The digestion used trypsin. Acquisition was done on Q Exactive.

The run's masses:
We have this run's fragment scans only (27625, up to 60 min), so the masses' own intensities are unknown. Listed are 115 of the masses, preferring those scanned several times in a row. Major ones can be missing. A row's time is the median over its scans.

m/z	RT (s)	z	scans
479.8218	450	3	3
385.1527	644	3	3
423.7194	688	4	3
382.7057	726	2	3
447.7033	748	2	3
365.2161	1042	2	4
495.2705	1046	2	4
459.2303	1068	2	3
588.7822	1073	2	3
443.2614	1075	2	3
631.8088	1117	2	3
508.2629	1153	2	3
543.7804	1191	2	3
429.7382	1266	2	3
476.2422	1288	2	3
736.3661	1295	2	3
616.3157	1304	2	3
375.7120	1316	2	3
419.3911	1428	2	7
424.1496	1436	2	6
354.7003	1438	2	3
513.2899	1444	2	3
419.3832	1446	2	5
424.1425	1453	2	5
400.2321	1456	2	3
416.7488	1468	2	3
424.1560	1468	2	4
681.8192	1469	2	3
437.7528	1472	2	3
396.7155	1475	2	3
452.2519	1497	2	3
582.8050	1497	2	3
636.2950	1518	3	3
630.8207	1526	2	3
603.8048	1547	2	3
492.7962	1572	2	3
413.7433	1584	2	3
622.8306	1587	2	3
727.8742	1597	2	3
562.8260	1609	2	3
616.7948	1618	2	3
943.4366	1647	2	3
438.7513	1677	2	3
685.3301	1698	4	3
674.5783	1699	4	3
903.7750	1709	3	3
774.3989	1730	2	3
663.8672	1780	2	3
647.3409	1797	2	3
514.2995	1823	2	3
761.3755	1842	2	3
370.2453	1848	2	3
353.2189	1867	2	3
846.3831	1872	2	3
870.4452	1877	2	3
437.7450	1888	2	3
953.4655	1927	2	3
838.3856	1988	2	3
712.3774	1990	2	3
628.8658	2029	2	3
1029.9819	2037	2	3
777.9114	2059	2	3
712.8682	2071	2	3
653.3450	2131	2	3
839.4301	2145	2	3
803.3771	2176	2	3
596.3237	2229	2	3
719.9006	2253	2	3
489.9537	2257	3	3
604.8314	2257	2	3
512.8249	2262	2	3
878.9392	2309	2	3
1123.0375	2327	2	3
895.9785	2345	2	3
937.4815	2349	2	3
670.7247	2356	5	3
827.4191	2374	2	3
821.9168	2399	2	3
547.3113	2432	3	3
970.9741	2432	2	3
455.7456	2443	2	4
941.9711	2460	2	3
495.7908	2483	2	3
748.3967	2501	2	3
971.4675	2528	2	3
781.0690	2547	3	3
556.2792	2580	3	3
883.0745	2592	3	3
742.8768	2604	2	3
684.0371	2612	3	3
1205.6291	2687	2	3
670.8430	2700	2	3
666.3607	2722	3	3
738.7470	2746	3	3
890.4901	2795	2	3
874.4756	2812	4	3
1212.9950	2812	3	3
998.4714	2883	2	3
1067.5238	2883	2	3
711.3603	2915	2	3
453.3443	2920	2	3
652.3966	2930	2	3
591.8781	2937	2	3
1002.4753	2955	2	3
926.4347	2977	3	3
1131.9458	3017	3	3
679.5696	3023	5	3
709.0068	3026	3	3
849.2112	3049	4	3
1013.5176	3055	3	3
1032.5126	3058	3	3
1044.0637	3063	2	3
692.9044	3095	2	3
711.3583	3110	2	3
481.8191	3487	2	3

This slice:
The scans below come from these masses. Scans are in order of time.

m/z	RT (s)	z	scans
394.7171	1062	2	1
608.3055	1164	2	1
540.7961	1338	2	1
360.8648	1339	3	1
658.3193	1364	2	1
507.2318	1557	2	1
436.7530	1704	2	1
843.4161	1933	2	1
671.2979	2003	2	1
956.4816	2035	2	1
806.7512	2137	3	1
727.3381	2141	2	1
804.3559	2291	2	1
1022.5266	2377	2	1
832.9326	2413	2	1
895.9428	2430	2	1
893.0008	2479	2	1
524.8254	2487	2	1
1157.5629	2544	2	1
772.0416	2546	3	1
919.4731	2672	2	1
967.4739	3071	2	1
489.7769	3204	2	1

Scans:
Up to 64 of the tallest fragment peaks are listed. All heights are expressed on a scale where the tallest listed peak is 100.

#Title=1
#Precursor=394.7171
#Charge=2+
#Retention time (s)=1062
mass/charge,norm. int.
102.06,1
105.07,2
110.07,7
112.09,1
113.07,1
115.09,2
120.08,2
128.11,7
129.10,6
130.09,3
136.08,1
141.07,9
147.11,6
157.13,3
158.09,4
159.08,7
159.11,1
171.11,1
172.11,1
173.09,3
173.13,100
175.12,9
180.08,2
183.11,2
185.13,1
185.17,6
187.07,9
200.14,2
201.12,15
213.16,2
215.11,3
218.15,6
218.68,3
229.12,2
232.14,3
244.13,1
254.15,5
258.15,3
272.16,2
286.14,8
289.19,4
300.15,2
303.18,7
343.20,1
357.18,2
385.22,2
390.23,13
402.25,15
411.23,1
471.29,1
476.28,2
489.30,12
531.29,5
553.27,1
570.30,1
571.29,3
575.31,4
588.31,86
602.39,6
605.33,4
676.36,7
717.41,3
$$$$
Matched peaks:
- y1, 175.12
- y2, 232.14
- y3, 303.18
- y4, 402.25
- y5, 531.29
- y6, 588.31
- b2, 201.12
- b3, 258.15
- y1-NH3, 158.09
- y2-NH3, 215.11
- y4-NH3, 385.22
- y6-H2O, 570.30
- y6-NH3^2, 286.14
- b2-H2O, 183.11
- a2, 173.13
- internal-GE-CO, 159.08
- internal-IG, 171.11
- internal-GE, 187.07
- internal-EV, 229.12
- internal-IGE, 300.15
- internal-GEVA, 357.18
- imm E, 102.06
- imm R-NH3, 112.09
Top hit: SIGEVAGR
Estimated probability: 99%

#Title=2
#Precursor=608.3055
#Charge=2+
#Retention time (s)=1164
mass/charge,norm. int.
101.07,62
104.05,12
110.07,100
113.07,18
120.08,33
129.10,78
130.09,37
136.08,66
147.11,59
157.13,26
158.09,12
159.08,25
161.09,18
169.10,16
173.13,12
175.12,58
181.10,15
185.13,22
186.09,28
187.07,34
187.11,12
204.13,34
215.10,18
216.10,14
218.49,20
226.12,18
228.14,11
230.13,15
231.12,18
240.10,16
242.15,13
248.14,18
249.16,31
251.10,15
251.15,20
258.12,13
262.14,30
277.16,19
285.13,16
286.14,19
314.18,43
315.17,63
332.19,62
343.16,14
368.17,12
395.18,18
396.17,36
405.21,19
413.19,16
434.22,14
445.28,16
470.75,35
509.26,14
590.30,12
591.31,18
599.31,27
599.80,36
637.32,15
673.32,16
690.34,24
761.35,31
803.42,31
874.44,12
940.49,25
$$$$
Matched peaks:
- y1, 147.11
- y2, 262.14
- y4, 434.22
- y6, 690.34
- y7, 803.42
- y8, 940.49
- y8^2, 470.75
- b3, 413.19
- y1-H2O, 129.10
- y1-NH3, 130.09
- y3-H2O, 315.17
- y6-NH3, 673.32
- b2-H2O, 258.12
- b3-H2O, 395.18
- b3-NH3, 396.17
- b4-NH3, 509.26
- b5-NH3, 637.32
- a1, 101.07
- a2, 248.14
- p-H2O^2, 599.31
- p-NH3^2, 599.80
- internal-AD-CO, 159.08
- internal-AD, 187.07
- internal-LQ, 242.15
- internal-HL, 251.15
- imm H, 110.07
- imm F, 120.08
Top hit: QFHLQQTADK
Estimated probability: 90%

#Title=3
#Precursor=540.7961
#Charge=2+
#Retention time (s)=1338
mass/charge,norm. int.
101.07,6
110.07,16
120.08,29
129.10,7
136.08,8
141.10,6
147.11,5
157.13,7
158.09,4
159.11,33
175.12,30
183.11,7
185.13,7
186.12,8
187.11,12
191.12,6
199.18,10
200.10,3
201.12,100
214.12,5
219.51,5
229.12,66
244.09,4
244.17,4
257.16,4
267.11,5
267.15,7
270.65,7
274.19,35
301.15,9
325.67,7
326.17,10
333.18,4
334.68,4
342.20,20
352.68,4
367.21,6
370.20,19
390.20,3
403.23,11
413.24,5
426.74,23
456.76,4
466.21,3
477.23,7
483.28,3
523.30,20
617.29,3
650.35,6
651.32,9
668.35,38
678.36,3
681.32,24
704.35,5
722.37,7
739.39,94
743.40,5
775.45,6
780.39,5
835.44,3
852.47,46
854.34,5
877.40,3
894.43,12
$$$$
Matched peaks:
- y1, 175.12
- y2, 274.19
- y3, 403.23
- y4^2, 270.65
- y5, 668.35
- y5^2, 334.68
- y6, 739.39
- y6^2, 370.20
- y7, 852.47
- y7^2, 426.74
- y8^2, 483.28
- b2, 229.12
- b3, 342.20
- b4, 413.24
- b6, 678.36
- y1-NH3, 158.09
- y2-NH3, 257.16
- y5-NH3, 651.32
- y5-H2O^2, 325.67
- y5-NH3^2, 326.17
- y7-NH3, 835.44
- a2, 201.12
- internal-LA-CO, 157.13
- internal-LA, 185.13
- internal-AQ, 200.10
- internal-HE, 267.11
- internal-AQHE, 466.21
- imm Q, 101.07
- imm H, 110.07
Top hit: DLLAQHEVR
Estimated probability: 99%

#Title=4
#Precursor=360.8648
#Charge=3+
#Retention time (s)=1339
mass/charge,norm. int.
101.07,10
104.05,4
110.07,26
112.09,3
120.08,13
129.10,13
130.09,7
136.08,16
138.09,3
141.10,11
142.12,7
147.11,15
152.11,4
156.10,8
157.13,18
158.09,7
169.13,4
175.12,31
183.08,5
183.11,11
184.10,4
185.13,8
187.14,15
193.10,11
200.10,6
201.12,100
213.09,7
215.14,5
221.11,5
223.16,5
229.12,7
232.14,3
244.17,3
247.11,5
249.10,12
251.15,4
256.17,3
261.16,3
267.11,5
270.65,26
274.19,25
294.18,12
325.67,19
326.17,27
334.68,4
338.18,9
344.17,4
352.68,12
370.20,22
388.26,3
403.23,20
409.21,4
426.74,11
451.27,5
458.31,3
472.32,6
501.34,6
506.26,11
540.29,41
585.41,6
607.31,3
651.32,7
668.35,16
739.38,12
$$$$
Same neutral mass as scan 3, in a different charge state and at about the same time. Shared peaks include that scan's y2, y3, y4^2, y5, y5^2, y6, y6^2 and y7^2.
Matched peaks:
- y1, 175.12
- y2, 274.19
- y3, 403.23
- y4, 540.29
- y4^2, 270.65
- y5, 668.35
- y5^2, 334.68
- y6, 739.38
- y6^2, 370.20
- y7^2, 426.74
- b2, 229.12
- y1-NH3, 158.09
- y5-NH3, 651.32
- y5-H2O^2, 325.67
- y5-NH3^2, 326.17
- a2, 201.12
- internal-LA-CO, 157.13
- internal-LA, 185.13
- internal-AQ, 200.10
- internal-HE-H2O, 249.10
- internal-HE, 267.11
- imm Q, 101.07
- imm H, 110.07
- imm R-NH3, 112.09
Top hit: DLLAQHEVR
Estimated probability: 99%

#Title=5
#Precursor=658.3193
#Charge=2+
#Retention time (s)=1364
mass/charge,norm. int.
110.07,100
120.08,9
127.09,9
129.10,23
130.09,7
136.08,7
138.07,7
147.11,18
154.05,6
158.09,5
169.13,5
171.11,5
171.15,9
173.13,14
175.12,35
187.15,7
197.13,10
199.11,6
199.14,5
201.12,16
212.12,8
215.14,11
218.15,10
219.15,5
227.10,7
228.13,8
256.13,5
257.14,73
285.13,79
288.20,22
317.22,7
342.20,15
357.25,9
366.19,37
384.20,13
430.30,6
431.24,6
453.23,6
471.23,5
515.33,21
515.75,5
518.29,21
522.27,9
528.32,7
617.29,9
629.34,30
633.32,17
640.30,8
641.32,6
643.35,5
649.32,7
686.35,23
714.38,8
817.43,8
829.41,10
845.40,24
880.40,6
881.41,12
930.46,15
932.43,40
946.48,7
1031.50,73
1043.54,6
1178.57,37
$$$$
Matched peaks:
- y1, 175.12
- y2, 288.20
- y4, 518.29
- y5, 633.32
- y7, 845.40
- y8, 932.43
- y9, 1031.50
- y10, 1178.57
- b2, 285.13
- b3, 384.20
- b4, 471.23
- y1-NH3, 158.09
- b3-H2O, 366.19
- b4-H2O, 453.23
- a2, 257.14
- imm H, 110.07
- imm F, 120.08
Top hit: HFVSPDDTEIR
Estimated probability: 99%

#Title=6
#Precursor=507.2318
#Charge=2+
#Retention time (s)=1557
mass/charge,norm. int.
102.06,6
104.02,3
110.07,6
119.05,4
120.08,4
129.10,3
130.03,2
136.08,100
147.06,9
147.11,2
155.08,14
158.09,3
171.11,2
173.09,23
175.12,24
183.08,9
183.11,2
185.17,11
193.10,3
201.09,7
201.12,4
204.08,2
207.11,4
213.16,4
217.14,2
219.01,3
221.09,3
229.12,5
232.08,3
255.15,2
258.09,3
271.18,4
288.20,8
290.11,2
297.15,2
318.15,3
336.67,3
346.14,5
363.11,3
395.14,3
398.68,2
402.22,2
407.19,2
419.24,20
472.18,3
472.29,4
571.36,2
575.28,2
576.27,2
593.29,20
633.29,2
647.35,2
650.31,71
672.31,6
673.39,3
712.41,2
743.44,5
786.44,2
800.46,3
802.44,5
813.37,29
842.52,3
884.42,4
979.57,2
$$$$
Matched peaks:
- y1, 175.12
- y2, 288.20
- y3, 419.24
- y4, 593.29
- y4^2, 297.15
- y5, 650.31
- y6, 813.37
- y6^2, 407.19
- y7, 884.42
- b2, 201.09
- y1-NH3, 158.09
- y2-NH3, 271.18
- y3-NH3, 402.22
- y4-H2O, 575.28
- y4-NH3, 576.27
- y5-NH3, 633.29
- y6-NH3^2, 398.68
- b2-H2O, 183.08
- b3-H2O, 346.14
- a1, 102.06
- a2, 173.09
- internal-YG-CO, 193.10
- internal-GC[Propionamide]-CO, 204.08
- internal-YG, 221.09
- internal-GC[Propionamide], 232.08
- internal-GC[Propionamide]M, 363.11
- internal-YGC[Propionamide], 395.14
- imm Y, 136.08
Top hit: EAYGC[Propionamide]MLR
Estimated probability: 99%

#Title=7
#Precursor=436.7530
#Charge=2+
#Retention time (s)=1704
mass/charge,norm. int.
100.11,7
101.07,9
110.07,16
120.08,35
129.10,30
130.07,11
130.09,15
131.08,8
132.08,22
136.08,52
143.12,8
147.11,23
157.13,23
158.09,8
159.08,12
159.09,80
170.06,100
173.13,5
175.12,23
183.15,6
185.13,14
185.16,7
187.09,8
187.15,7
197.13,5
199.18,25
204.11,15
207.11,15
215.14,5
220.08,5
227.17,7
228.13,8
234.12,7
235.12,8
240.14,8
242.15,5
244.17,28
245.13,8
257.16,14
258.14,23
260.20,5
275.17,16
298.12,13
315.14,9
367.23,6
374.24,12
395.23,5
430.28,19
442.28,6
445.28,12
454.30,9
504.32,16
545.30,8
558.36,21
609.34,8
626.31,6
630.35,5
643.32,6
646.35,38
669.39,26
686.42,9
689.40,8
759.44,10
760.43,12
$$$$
Matched peaks:
- y1, 147.11
- y2, 275.17
- y3, 374.24
- y4, 445.28
- y5, 558.36
- y6, 686.42
- b2, 315.14
- y1-H2O, 129.10
- y1-NH3, 130.09
- y2-H2O, 257.16
- y2-NH3, 258.14
- y6-NH3, 669.39
- b2-NH3, 298.12
- imm Q, 101.07
- imm W, 159.09
Top hit: WQLAVQK
Estimated probability: 99%

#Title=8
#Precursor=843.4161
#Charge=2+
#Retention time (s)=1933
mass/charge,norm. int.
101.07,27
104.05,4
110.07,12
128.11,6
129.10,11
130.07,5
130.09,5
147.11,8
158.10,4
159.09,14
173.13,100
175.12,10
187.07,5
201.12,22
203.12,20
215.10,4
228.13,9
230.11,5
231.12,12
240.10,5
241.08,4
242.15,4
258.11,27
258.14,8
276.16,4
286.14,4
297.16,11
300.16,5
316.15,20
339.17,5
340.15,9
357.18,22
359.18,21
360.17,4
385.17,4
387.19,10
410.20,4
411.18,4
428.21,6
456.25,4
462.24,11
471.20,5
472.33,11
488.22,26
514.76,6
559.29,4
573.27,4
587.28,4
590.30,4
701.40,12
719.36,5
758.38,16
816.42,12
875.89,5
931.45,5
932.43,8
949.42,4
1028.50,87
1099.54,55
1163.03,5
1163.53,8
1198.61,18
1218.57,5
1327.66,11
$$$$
Matched peaks:
- y1, 175.12
- y4, 472.33
- y6, 701.40
- y7, 816.42
- y8, 931.45
- y9, 1028.50
- y9^2, 514.76
- y10, 1099.54
- y11, 1198.61
- y12, 1327.66
- b2, 231.12
- b3, 359.18
- b4, 488.22
- b4-NH3, 471.20
- a2, 203.12
- internal-VQ, 228.13
- internal-QE-CO, 230.11
- internal-QE-H2O, 240.10
- internal-QE, 258.11
- internal-EVA, 300.16
- internal-VQE-H2O, 339.17
- internal-VQE, 357.18
- internal-QEVA, 428.21
- internal-VQEV, 456.25
- imm Q, 101.07
- imm M, 104.05
Top hit: MVQEVAPDDNDLLAR
Estimated probability: 99%
Probable co-eluting peptide: TVDALQFHEEHGEVC[Propionamide]PAQWEK, charge 3, m/z 842.06; its peaks: y1 147.11, b2 201.12, y2 276.16, b3 316.15, b4 387.19, y3 462.24, y4 590.30, y6 758.38, y7 932.43

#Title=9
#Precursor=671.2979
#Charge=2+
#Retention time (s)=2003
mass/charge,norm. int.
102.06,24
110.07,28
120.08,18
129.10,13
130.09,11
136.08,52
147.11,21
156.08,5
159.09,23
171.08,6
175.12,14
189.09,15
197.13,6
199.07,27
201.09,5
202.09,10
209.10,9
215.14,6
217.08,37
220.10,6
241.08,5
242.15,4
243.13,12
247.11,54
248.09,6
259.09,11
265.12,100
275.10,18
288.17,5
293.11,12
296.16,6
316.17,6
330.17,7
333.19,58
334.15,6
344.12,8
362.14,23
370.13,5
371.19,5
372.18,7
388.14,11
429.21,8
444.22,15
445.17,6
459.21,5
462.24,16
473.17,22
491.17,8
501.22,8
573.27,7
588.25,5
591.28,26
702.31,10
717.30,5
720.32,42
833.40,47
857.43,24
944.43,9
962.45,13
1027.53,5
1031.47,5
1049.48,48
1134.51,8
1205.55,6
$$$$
Matched peaks:
- y1, 147.11
- y2, 333.19
- y3, 462.24
- y4, 591.28
- y5, 720.32
- y6, 833.40
- y7, 962.45
- y8, 1049.48
- b2, 293.11
- y1-H2O, 129.10
- y1-NH3, 130.09
- y2-NH3, 316.17
- y3-H2O, 444.22
- y4-H2O, 573.27
- y5-H2O, 702.31
- y7-H2O, 944.43
- y8-H2O, 1031.47
- b2-H2O, 275.10
- b3-H2O, 362.14
- b4-H2O, 491.17
- a1, 102.06
- a2, 265.12
- internal-SE-CO, 189.09
- internal-SE-H2O, 199.07
- internal-EL-CO, 215.14
- internal-SE, 217.08
- internal-EE-H2O, 241.08
- internal-EL, 243.13
- internal-EE, 259.09
- internal-SEL, 330.17
- internal-EEE-H2O, 370.13
- internal-ELE, 372.18
- internal-EEE, 388.14
- internal-SELE, 459.21
- internal-ELEE, 501.22
- imm Y, 136.08
- imm W, 159.09
Top hit: EYSELEEEWK
Estimated probability: 99%

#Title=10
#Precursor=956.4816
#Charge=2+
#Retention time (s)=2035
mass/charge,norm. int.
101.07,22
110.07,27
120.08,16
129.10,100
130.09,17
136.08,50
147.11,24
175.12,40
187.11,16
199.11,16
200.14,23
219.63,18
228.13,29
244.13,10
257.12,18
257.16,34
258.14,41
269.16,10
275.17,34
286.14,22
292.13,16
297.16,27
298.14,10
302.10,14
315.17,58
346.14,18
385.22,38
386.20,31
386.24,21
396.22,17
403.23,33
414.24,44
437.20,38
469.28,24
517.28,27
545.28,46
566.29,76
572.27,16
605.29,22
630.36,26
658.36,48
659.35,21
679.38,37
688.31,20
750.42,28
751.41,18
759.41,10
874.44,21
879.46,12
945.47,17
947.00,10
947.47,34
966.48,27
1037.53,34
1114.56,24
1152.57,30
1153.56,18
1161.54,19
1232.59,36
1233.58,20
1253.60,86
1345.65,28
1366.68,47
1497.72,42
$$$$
Matched peaks:
- y1, 147.11
- y2, 275.17
- y3, 403.23
- y4, 566.29
- y5, 679.38
- y6, 750.42
- y7, 879.46
- y8, 966.48
- y9, 1037.53
- y10, 1152.57
- y11, 1253.60
- y12, 1366.68
- y13, 1497.72
- b2, 200.14
- b3, 315.17
- b4, 414.24
- b5, 545.28
- b6, 658.36
- b7, 759.41
- b8, 874.44
- b9, 945.47
- b11, 1161.54
- b12, 1232.59
- b13, 1345.65
- y1-H2O, 129.10
- y1-NH3, 130.09
- y2-H2O, 257.16
- y2-NH3, 258.14
- y3-H2O, 385.22
- y3-NH3, 386.20
- b3-H2O, 297.16
- b3-NH3, 298.14
- b4-H2O, 396.22
- b11-H2O^2, 572.27
- a5, 517.28
- a6, 630.36
- p-NH3^2, 947.47
- internal-QQ, 257.12
- internal-ADV, 286.14
- internal-YQ, 292.13
- internal-DVM, 346.14
- imm Q, 101.07
- imm Y, 136.08
Top hit: KADVMITDASEALYQQK picked at isotope +1
Estimated probability: 99%

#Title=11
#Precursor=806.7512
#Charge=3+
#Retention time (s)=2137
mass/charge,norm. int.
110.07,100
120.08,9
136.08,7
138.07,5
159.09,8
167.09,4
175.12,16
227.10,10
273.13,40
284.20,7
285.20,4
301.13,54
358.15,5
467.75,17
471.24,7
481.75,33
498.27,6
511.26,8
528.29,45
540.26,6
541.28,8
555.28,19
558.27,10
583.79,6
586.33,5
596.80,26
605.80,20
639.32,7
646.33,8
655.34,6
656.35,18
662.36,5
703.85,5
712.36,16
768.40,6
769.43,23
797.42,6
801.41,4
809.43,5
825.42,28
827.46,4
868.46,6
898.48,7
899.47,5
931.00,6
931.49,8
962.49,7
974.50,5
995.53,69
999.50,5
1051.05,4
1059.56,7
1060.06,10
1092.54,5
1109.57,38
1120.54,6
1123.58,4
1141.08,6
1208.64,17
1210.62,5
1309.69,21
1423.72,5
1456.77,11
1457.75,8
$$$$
Matched peaks:
- y1, 175.12
- y5, 528.29
- y6, 656.35
- y7, 769.43
- y8, 898.48
- y9, 995.53
- y9^2, 498.27
- y11, 1208.64
- y13, 1456.77
- y14^2, 797.42
- y17^2, 931.00
- y18^2, 974.50
- y20^2, 1059.56
- y21^2, 1141.08
- b2, 301.13
- b3, 358.15
- b4, 471.24
- b5, 558.27
- b7, 768.40
- b8, 825.42
- b9, 962.49
- b9^2, 481.75
- b10, 1109.57
- b10^2, 555.28
- b11, 1210.62
- b11^2, 605.80
- b12, 1309.69
- b12^2, 655.34
- b13, 1423.72
- b13^2, 712.36
- y5-NH3, 511.26
- y6-NH3, 639.32
- y10-NH3, 1092.54
- y20-NH3^2, 1051.05
- b5-H2O, 540.26
- b11-H2O^2, 596.80
- b12-H2O^2, 646.33
- b13-NH3^2, 703.85
- a2, 273.13
- internal-PE, 227.10
- imm H, 110.07
- imm F, 120.08
- imm Y, 136.08
- y17^2+i, 931.49
- y20^2+i, 1060.06
Top hit: HYGLSPLGHFTVNPEIQPGAQR
Estimated probability: 99%

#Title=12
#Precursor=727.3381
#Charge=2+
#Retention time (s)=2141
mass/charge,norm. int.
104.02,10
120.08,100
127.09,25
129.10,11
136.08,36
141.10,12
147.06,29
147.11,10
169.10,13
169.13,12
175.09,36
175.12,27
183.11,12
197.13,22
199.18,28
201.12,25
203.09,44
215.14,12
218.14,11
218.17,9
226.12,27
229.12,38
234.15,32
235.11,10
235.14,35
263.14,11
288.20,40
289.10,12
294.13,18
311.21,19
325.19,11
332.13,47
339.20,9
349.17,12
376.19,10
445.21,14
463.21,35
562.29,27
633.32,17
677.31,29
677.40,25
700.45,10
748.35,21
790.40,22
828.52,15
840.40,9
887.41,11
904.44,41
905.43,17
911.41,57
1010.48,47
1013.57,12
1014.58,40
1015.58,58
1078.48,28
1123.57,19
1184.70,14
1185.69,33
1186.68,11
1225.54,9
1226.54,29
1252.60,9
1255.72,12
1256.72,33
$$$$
Matched peaks:
- y1, 147.11
- y2, 234.15
- y3, 349.17
- y4, 463.21
- y5, 562.29
- y6, 677.31
- y7, 790.40
- y8, 904.44
- y9, 1078.48
- y10, 1225.54
- b2, 229.12
- b3, 376.19
- y1-H2O, 129.10
- y4-H2O, 445.21
- y8-NH3, 887.41
- a2, 201.12
- imm F, 120.08
Top hit: LDFC[Propionamide]NLDVNDSK
Estimated probability: 99%

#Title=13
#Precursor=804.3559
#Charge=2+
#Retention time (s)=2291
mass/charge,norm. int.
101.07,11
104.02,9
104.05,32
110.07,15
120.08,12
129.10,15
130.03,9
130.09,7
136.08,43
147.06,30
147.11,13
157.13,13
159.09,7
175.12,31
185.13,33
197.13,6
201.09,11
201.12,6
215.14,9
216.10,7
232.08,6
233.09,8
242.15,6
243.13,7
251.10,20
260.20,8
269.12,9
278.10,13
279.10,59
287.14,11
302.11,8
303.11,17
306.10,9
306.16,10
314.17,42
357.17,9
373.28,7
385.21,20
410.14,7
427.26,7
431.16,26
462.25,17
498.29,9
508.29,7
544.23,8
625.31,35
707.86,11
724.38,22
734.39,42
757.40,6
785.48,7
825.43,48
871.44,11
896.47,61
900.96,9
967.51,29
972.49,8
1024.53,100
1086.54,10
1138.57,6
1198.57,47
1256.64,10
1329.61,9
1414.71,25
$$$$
Matched peaks:
- y1, 175.12
- y2, 306.16
- y4, 462.25
- y5, 625.31
- y6, 724.38
- y7, 825.43
- y8, 896.47
- y9, 967.51
- y10, 1024.53
- y11, 1198.57
- y12, 1329.61
- b2, 279.10
- b3, 410.14
- a2, 251.10
- internal-TV, 201.12
- internal-C[Propionamide]G, 232.08
- internal-MC[Propionamide]-CO, 278.10
- internal-C[Propionamide]GA, 303.11
- internal-MC[Propionamide], 306.10
- imm M, 104.05
- imm Y, 136.08
Top hit: YDMC[Propionamide]GAATVYGVMR
Estimated probability: 99%

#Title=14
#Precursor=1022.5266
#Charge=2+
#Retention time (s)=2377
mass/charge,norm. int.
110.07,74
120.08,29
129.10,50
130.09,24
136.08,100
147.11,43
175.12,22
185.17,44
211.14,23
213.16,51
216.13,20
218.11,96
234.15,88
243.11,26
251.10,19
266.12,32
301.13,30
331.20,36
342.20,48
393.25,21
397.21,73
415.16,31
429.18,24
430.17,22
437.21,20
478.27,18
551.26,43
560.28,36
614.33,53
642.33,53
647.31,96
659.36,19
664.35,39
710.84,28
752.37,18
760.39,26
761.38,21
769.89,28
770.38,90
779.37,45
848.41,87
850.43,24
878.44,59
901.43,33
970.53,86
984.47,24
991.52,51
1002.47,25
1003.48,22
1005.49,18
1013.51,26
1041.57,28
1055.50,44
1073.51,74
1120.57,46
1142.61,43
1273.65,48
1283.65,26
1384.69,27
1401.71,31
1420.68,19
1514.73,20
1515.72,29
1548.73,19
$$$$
Matched peaks:
- y1, 147.11
- y2, 234.15
- y3, 397.21
- y4, 560.28
- y5, 647.31
- y6, 760.39
- y8, 970.53
- y9, 1041.57
- y10, 1142.61
- y11, 1273.65
- y12, 1401.71
- y13^2, 769.89
- b2, 213.16
- b3, 342.20
- b5, 642.33
- b6, 770.38
- b7, 901.43
- b8, 1002.47
- b9, 1073.51
- b11, 1283.65
- y1-H2O, 129.10
- y1-NH3, 130.09
- y2-H2O, 216.13
- y12-NH3, 1384.69
- y13-NH3^2, 761.38
- b6-H2O, 752.37
- b8-H2O, 984.47
- b9-H2O, 1055.50
- a2, 185.17
- a5, 614.33
- p-NH3^2, 1013.51
- internal-PL, 211.14
- internal-SY, 251.10
- internal-HQ, 266.12
- internal-YH, 301.13
- internal-EYH, 430.17
- imm H, 110.07
- imm Y, 136.08
Top hit: LVEYHQMTAPLISYYSK picked at isotope +1
Estimated probability: 99%

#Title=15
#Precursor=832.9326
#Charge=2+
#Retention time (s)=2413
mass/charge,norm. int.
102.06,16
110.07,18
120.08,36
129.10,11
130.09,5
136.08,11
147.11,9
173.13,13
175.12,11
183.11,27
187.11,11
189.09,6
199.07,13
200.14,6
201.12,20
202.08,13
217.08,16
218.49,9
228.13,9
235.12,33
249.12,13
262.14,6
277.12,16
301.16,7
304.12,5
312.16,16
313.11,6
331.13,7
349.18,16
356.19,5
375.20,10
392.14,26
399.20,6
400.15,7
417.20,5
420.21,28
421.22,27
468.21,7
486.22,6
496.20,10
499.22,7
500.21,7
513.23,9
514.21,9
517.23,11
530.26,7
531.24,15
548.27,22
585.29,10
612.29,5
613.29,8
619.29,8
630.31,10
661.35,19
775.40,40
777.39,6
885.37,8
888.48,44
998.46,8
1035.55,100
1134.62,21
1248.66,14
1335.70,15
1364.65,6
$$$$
Matched peaks:
- y1, 147.11
- y2, 262.14
- y3, 349.18
- y4, 420.21
- y5, 548.27
- y6, 661.35
- y7, 775.40
- y8, 888.48
- y9, 1035.55
- y10, 1134.62
- y11, 1248.66
- y12, 1335.70
- b2, 201.12
- b4, 417.20
- b5, 531.24
- b6, 630.31
- b7, 777.39
- y1-H2O, 129.10
- y1-NH3, 130.09
- y5-H2O, 530.26
- b2-H2O, 183.11
- b3-H2O, 312.16
- b5-H2O, 513.23
- b5-NH3, 514.21
- b6-H2O, 612.29
- b6-NH3, 613.29
- a2, 173.13
- internal-SE-CO, 189.09
- internal-SE-H2O, 199.07
- internal-LN-CO, 200.14
- internal-SN, 202.08
- internal-SE, 217.08
- internal-LN, 228.13
- internal-SES, 304.12
- internal-ESN-H2O, 313.11
- internal-ESN, 331.13
- internal-NLQ, 356.19
- internal-FLN, 375.20
- imm E, 102.06
- imm F, 120.08
Top hit: LSESNVFLNLQASDK
Estimated probability: 99%

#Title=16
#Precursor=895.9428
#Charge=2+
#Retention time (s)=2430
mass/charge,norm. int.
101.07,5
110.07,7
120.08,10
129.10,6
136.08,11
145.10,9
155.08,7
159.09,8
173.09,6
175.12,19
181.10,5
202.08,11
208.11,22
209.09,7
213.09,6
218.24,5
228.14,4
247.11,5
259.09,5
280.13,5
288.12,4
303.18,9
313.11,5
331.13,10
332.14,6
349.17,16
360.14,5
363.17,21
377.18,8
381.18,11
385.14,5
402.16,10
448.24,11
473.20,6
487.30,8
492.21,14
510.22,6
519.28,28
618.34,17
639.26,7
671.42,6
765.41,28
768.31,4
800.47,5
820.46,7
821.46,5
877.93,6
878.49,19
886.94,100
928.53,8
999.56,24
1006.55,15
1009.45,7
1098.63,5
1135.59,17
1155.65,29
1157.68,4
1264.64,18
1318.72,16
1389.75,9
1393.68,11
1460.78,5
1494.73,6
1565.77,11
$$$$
Matched peaks:
- y1, 175.12
- y2, 349.17
- y3, 448.24
- y4, 519.28
- y5, 618.34
- y6, 765.41
- y7, 878.49
- y8, 1006.55
- y9, 1135.59
- y10, 1264.64
- y11, 1393.68
- y12, 1494.73
- y13, 1565.77
- y2-NH3, 332.14
- b2-H2O, 208.11
- b2-NH3, 209.09
- b3-NH3, 280.13
- b4-NH3, 381.18
- b5-NH3, 510.22
- b6-NH3, 639.26
- b7-NH3, 768.31
- b9-NH3, 1009.45
- a1, 101.07
- p-H2O^2, 886.94
- internal-AT-CO, 145.10
- internal-AT-H2O, 155.08
- internal-AT, 173.09
- internal-EE, 259.09
- internal-TEE, 360.14
- imm F, 120.08
Top hit: QPATEEEQLFVAVC[Propionamide]R
Estimated probability: 99%

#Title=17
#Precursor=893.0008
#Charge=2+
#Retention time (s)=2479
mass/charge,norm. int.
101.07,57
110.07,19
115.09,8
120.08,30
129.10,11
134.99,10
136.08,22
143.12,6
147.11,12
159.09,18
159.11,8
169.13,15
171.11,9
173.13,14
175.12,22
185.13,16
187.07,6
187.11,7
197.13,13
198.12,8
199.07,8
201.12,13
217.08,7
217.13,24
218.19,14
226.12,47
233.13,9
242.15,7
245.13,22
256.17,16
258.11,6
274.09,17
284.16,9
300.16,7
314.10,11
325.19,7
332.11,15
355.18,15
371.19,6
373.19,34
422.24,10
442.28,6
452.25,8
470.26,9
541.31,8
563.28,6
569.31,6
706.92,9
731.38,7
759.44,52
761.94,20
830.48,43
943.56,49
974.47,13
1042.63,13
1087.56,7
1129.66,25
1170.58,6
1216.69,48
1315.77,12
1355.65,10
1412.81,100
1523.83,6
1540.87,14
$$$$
Matched peaks:
- y1, 175.12
- y7, 759.44
- y8, 830.48
- y9, 943.56
- y10, 1042.63
- y11, 1129.66
- y12, 1216.69
- y13, 1315.77
- y14, 1412.81
- y14^2, 706.92
- y15, 1540.87
- b2, 245.13
- b3, 373.19
- b5, 569.31
- y15-NH3, 1523.83
- y15-H2O^2, 761.94
- b3-H2O, 355.18
- a2, 217.13
- a5, 541.31
- internal-VS-CO, 159.11
- internal-PV-CO, 169.13
- internal-VT-CO, 173.13
- internal-LA, 185.13
- internal-VS, 187.11
- internal-PV, 197.13
- internal-PQ-CO, 198.12
- internal-VT, 201.12
- internal-PQ, 226.12
- internal-PVS, 284.16
- internal-QPV, 325.19
- internal-PVSS, 371.19
- internal-PQPV, 422.24
- imm Q, 101.07
- imm F, 120.08
Top hit: FPQPVSSVLAPTSVVTR
Estimated probability: 99%

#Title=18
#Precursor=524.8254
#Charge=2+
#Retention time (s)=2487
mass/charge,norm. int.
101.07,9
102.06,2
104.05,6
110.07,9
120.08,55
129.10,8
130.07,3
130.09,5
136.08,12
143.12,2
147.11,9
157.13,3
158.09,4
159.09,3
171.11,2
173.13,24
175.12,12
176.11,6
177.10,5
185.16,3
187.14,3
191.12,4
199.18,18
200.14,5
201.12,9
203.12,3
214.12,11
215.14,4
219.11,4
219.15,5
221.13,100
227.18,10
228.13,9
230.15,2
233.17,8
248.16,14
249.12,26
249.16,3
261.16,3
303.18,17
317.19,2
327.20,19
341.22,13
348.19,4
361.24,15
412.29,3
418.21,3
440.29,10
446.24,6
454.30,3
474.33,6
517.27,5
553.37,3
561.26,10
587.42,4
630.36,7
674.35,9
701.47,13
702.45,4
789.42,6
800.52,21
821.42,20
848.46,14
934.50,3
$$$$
Matched peaks:
- y1, 147.11
- y2, 248.16
- y3, 361.24
- y4, 474.33
- y5, 587.42
- y7, 800.52
- b2, 249.12
- b3, 348.19
- y1-H2O, 129.10
- y1-NH3, 130.09
- y2-H2O, 230.15
- a2, 221.13
- internal-IT-CO, 187.14
- internal-LI-CO, 199.18
- internal-NL-CO, 200.14
- internal-VN, 214.12
- internal-IT, 215.14
- internal-LI, 227.18
- internal-NL, 228.13
- internal-VNL, 327.20
- internal-NLI, 341.22
- internal-VNLI, 440.29
- internal-NLII, 454.30
- imm F, 120.08
Top hit: TFVNLIITK
Estimated probability: 99%
Probable co-eluting peptide: SIFALVDQR, charge 2, m/z 524.79; its peaks: y1 175.12, b2 201.12, y2 303.18, y3 418.21, y4 517.27, y5 630.36, y7 848.46

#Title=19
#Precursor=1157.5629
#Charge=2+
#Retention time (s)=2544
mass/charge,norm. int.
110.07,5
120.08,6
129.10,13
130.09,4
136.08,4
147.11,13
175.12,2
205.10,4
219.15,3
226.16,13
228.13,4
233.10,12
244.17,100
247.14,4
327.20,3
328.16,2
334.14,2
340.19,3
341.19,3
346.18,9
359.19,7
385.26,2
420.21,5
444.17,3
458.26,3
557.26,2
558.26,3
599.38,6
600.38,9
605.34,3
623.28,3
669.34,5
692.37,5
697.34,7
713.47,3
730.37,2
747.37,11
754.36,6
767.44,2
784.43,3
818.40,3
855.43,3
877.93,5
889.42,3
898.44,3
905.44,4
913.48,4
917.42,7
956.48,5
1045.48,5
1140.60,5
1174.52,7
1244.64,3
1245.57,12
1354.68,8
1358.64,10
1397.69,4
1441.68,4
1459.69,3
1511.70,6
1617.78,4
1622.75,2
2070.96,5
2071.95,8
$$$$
Matched peaks:
- y1, 147.11
- y2, 244.17
- y3, 359.19
- y4, 458.26
- y5, 605.34
- y6, 692.37
- y7, 855.43
- y8, 956.48
- y10, 1140.60
- y12, 1397.69
- y14, 1617.78
- y15^2, 877.93
- b2, 233.10
- b3, 346.18
- b6, 697.34
- b7, 754.36
- b8, 917.42
- b9, 1045.48
- b10, 1174.52
- b11, 1245.57
- b11^2, 623.28
- b12, 1358.64
- b13, 1459.69
- b14, 1622.75
- b18, 2070.96
- y1-H2O, 129.10
- y1-NH3, 130.09
- y2-H2O, 226.16
- y3-H2O, 341.19
- b13-H2O, 1441.68
- a2, 205.10
- a6, 669.34
- a8, 889.42
- internal-FV-CO, 219.15
- internal-FV, 247.14
- imm H, 110.07
- imm F, 120.08
- imm Y, 136.08
- b18+i, 2071.95
Top hit: TMLVDHGYQEAITYSFVDPK
Estimated probability: 99%

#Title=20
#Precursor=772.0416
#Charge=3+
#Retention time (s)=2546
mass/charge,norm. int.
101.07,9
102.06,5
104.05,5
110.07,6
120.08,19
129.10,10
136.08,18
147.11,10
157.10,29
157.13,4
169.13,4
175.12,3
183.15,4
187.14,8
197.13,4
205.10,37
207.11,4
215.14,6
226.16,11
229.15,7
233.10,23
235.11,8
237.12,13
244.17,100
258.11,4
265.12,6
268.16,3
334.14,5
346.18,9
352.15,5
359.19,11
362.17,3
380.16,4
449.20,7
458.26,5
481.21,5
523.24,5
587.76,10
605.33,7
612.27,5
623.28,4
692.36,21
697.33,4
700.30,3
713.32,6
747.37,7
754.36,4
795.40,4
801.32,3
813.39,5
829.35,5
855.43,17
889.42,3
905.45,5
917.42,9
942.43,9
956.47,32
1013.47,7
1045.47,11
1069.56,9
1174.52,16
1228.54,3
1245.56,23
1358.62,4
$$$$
The same neutral mass as scan 19, at another charge and at about the same time. Recurring here: that scan's y1, y2, y3, y4, y5, y6, y7 and y8.
Matched peaks:
- y1, 147.11
- y2, 244.17
- y3, 359.19
- y4, 458.26
- y5, 605.33
- y6, 692.36
- y7, 855.43
- y8, 956.47
- y9, 1069.56
- b2, 233.10
- b3, 346.18
- b6, 697.33
- b7, 754.36
- b8, 917.42
- b9, 1045.47
- b9^2, 523.24
- b10, 1174.52
- b10^2, 587.76
- b11, 1245.56
- b11^2, 623.28
- y1-H2O, 129.10
- y2-H2O, 226.16
- b11-NH3, 1228.54
- a2, 205.10
- a8, 889.42
- internal-IT-CO, 187.14
- internal-IT-H2O, 197.13
- internal-SF-CO, 207.11
- internal-IT, 215.14
- internal-SF, 235.11
- internal-TY-CO, 237.12
- internal-QE, 258.11
- internal-TY, 265.12
- internal-TYS-H2O, 334.14
- internal-TYS, 352.15
- internal-FVD, 362.17
- internal-SFVD, 449.20
- imm Q, 101.07
- imm E, 102.06
- imm M, 104.05
- imm H, 110.07
- imm F, 120.08
- imm Y, 136.08
Top hit: TMLVDHGYQEAITYSFVDPK
Estimated probability: 99%

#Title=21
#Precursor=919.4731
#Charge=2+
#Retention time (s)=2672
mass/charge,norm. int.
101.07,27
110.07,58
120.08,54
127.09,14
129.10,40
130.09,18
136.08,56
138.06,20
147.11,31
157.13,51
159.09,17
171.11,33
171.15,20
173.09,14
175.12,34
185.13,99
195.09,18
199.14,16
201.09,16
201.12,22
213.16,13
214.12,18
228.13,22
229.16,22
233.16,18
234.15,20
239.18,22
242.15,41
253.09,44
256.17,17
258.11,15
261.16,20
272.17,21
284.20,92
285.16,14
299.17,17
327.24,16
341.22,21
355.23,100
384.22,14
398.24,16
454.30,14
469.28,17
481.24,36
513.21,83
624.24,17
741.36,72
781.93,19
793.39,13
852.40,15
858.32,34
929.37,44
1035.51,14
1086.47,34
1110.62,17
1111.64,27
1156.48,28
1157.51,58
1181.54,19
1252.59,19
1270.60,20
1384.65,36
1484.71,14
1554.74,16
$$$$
Matched peaks:
- y2, 229.16
- y4, 481.24
- y6, 741.36
- y9, 1086.47
- y10, 1157.51
- y11, 1270.60
- y12, 1384.65
- y14, 1554.74
- b2, 185.13
- b3, 284.20
- b4, 355.23
- b5, 454.30
- y7-H2O, 852.40
- y11-H2O, 1252.59
- a2, 157.13
- a4, 327.24
- internal-VA, 171.11
- internal-LV, 213.16
- internal-VN, 214.12
- internal-NL, 228.13
- internal-HD, 253.09
- internal-AVN, 285.16
- internal-NLA, 299.17
- internal-VAVN, 384.22
- internal-AVNL, 398.24
- internal-PYHD, 513.21
- imm H, 110.07
- imm Y, 136.08
Top hit: ALVAVNLASEEPYHDPL
Estimated probability: 99%

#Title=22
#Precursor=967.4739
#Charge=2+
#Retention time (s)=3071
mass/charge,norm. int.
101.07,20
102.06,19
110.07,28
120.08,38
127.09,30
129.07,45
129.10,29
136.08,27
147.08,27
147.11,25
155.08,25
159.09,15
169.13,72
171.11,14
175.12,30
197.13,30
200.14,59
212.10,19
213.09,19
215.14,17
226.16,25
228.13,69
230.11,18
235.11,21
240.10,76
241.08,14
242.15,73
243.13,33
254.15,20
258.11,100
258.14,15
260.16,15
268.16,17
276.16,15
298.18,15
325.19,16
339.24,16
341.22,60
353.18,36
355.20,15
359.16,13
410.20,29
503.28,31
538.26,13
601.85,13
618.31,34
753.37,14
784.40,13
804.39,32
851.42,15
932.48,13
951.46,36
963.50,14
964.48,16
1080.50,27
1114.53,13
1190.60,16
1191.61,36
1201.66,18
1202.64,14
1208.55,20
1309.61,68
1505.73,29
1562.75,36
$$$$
Matched peaks: no assignments
Top hit: no reliable match
A peptide near this m/z would explain some peaks: EQLGPVTQEFWDNLEK, charge 2, m/z 966.97; its peaks: y1 147.11, b2 258.11, y2 276.16, y4 503.28, y5 618.31, y6 804.39, y7 951.46, y8 1080.50, y9 1208.55, y10 1309.61, y12 1505.73, y13 1562.75

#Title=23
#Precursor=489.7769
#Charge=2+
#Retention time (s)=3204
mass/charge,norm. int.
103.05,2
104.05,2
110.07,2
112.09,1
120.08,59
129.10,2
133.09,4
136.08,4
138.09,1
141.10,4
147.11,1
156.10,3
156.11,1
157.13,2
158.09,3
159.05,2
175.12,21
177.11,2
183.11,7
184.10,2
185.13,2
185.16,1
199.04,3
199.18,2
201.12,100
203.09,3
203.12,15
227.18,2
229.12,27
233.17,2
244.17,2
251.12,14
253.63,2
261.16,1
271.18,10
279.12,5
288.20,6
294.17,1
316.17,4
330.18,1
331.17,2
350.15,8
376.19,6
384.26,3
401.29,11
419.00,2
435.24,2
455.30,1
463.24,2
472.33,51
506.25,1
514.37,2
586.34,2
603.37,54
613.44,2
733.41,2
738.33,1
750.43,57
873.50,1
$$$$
Matched peaks:
- y1, 175.12
- y2, 288.20
- y3, 401.29
- y4, 472.33
- y5, 603.37
- y6, 750.43
- b2, 229.12
- b3, 376.19
- y1-NH3, 158.09
- y2-NH3, 271.18
- y3-NH3, 384.26
- y4-NH3, 455.30
- y5-NH3, 586.34
- y6-NH3, 733.41
- a2, 201.12
- internal-AI-CO, 157.13
- internal-AI, 185.13
- internal-IL-CO, 199.18
- internal-MA, 203.09
- internal-IL, 227.18
- internal-LF-CO, 233.17
- internal-FM-CO, 251.12
- internal-LF, 261.16
- internal-FM, 279.12
- internal-MAI, 316.17
- internal-FMA, 350.15
- internal-LFMA, 463.24
- imm M, 104.05
- imm R-NH3, 112.09
- imm F, 120.08
Top hit: DLFMAILR
Estimated probability: 99%

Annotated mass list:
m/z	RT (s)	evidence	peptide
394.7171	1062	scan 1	SIGEVAGR
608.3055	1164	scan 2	QFHLQQTADK
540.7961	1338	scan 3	DLLAQHEVR
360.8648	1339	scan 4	DLLAQHEVR
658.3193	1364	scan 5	HFVSPDDTEIR
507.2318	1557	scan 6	EAYGC[Propionamide]MLR
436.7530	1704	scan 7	WQLAVQK
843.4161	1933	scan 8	MVQEVAPDDNDLLAR
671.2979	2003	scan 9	EYSELEEEWK
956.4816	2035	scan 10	KADVMITDASEALYQQK picked at isotope +1
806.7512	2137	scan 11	HYGLSPLGHFTVNPEIQPGAQR
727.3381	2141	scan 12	LDFC[Propionamide]NLDVNDSK
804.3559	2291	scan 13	YDMC[Propionamide]GAATVYGVMR
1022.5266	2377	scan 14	LVEYHQMTAPLISYYSK picked at isotope +1
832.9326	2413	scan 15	LSESNVFLNLQASDK
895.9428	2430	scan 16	QPATEEEQLFVAVC[Propionamide]R
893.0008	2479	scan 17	FPQPVSSVLAPTSVVTR
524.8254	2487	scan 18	TFVNLIITK
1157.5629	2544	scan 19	TMLVDHGYQEAITYSFVDPK
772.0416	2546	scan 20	TMLVDHGYQEAITYSFVDPK
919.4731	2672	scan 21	ALVAVNLASEEPYHDPL
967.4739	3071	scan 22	unlabelled
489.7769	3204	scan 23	DLFMAILR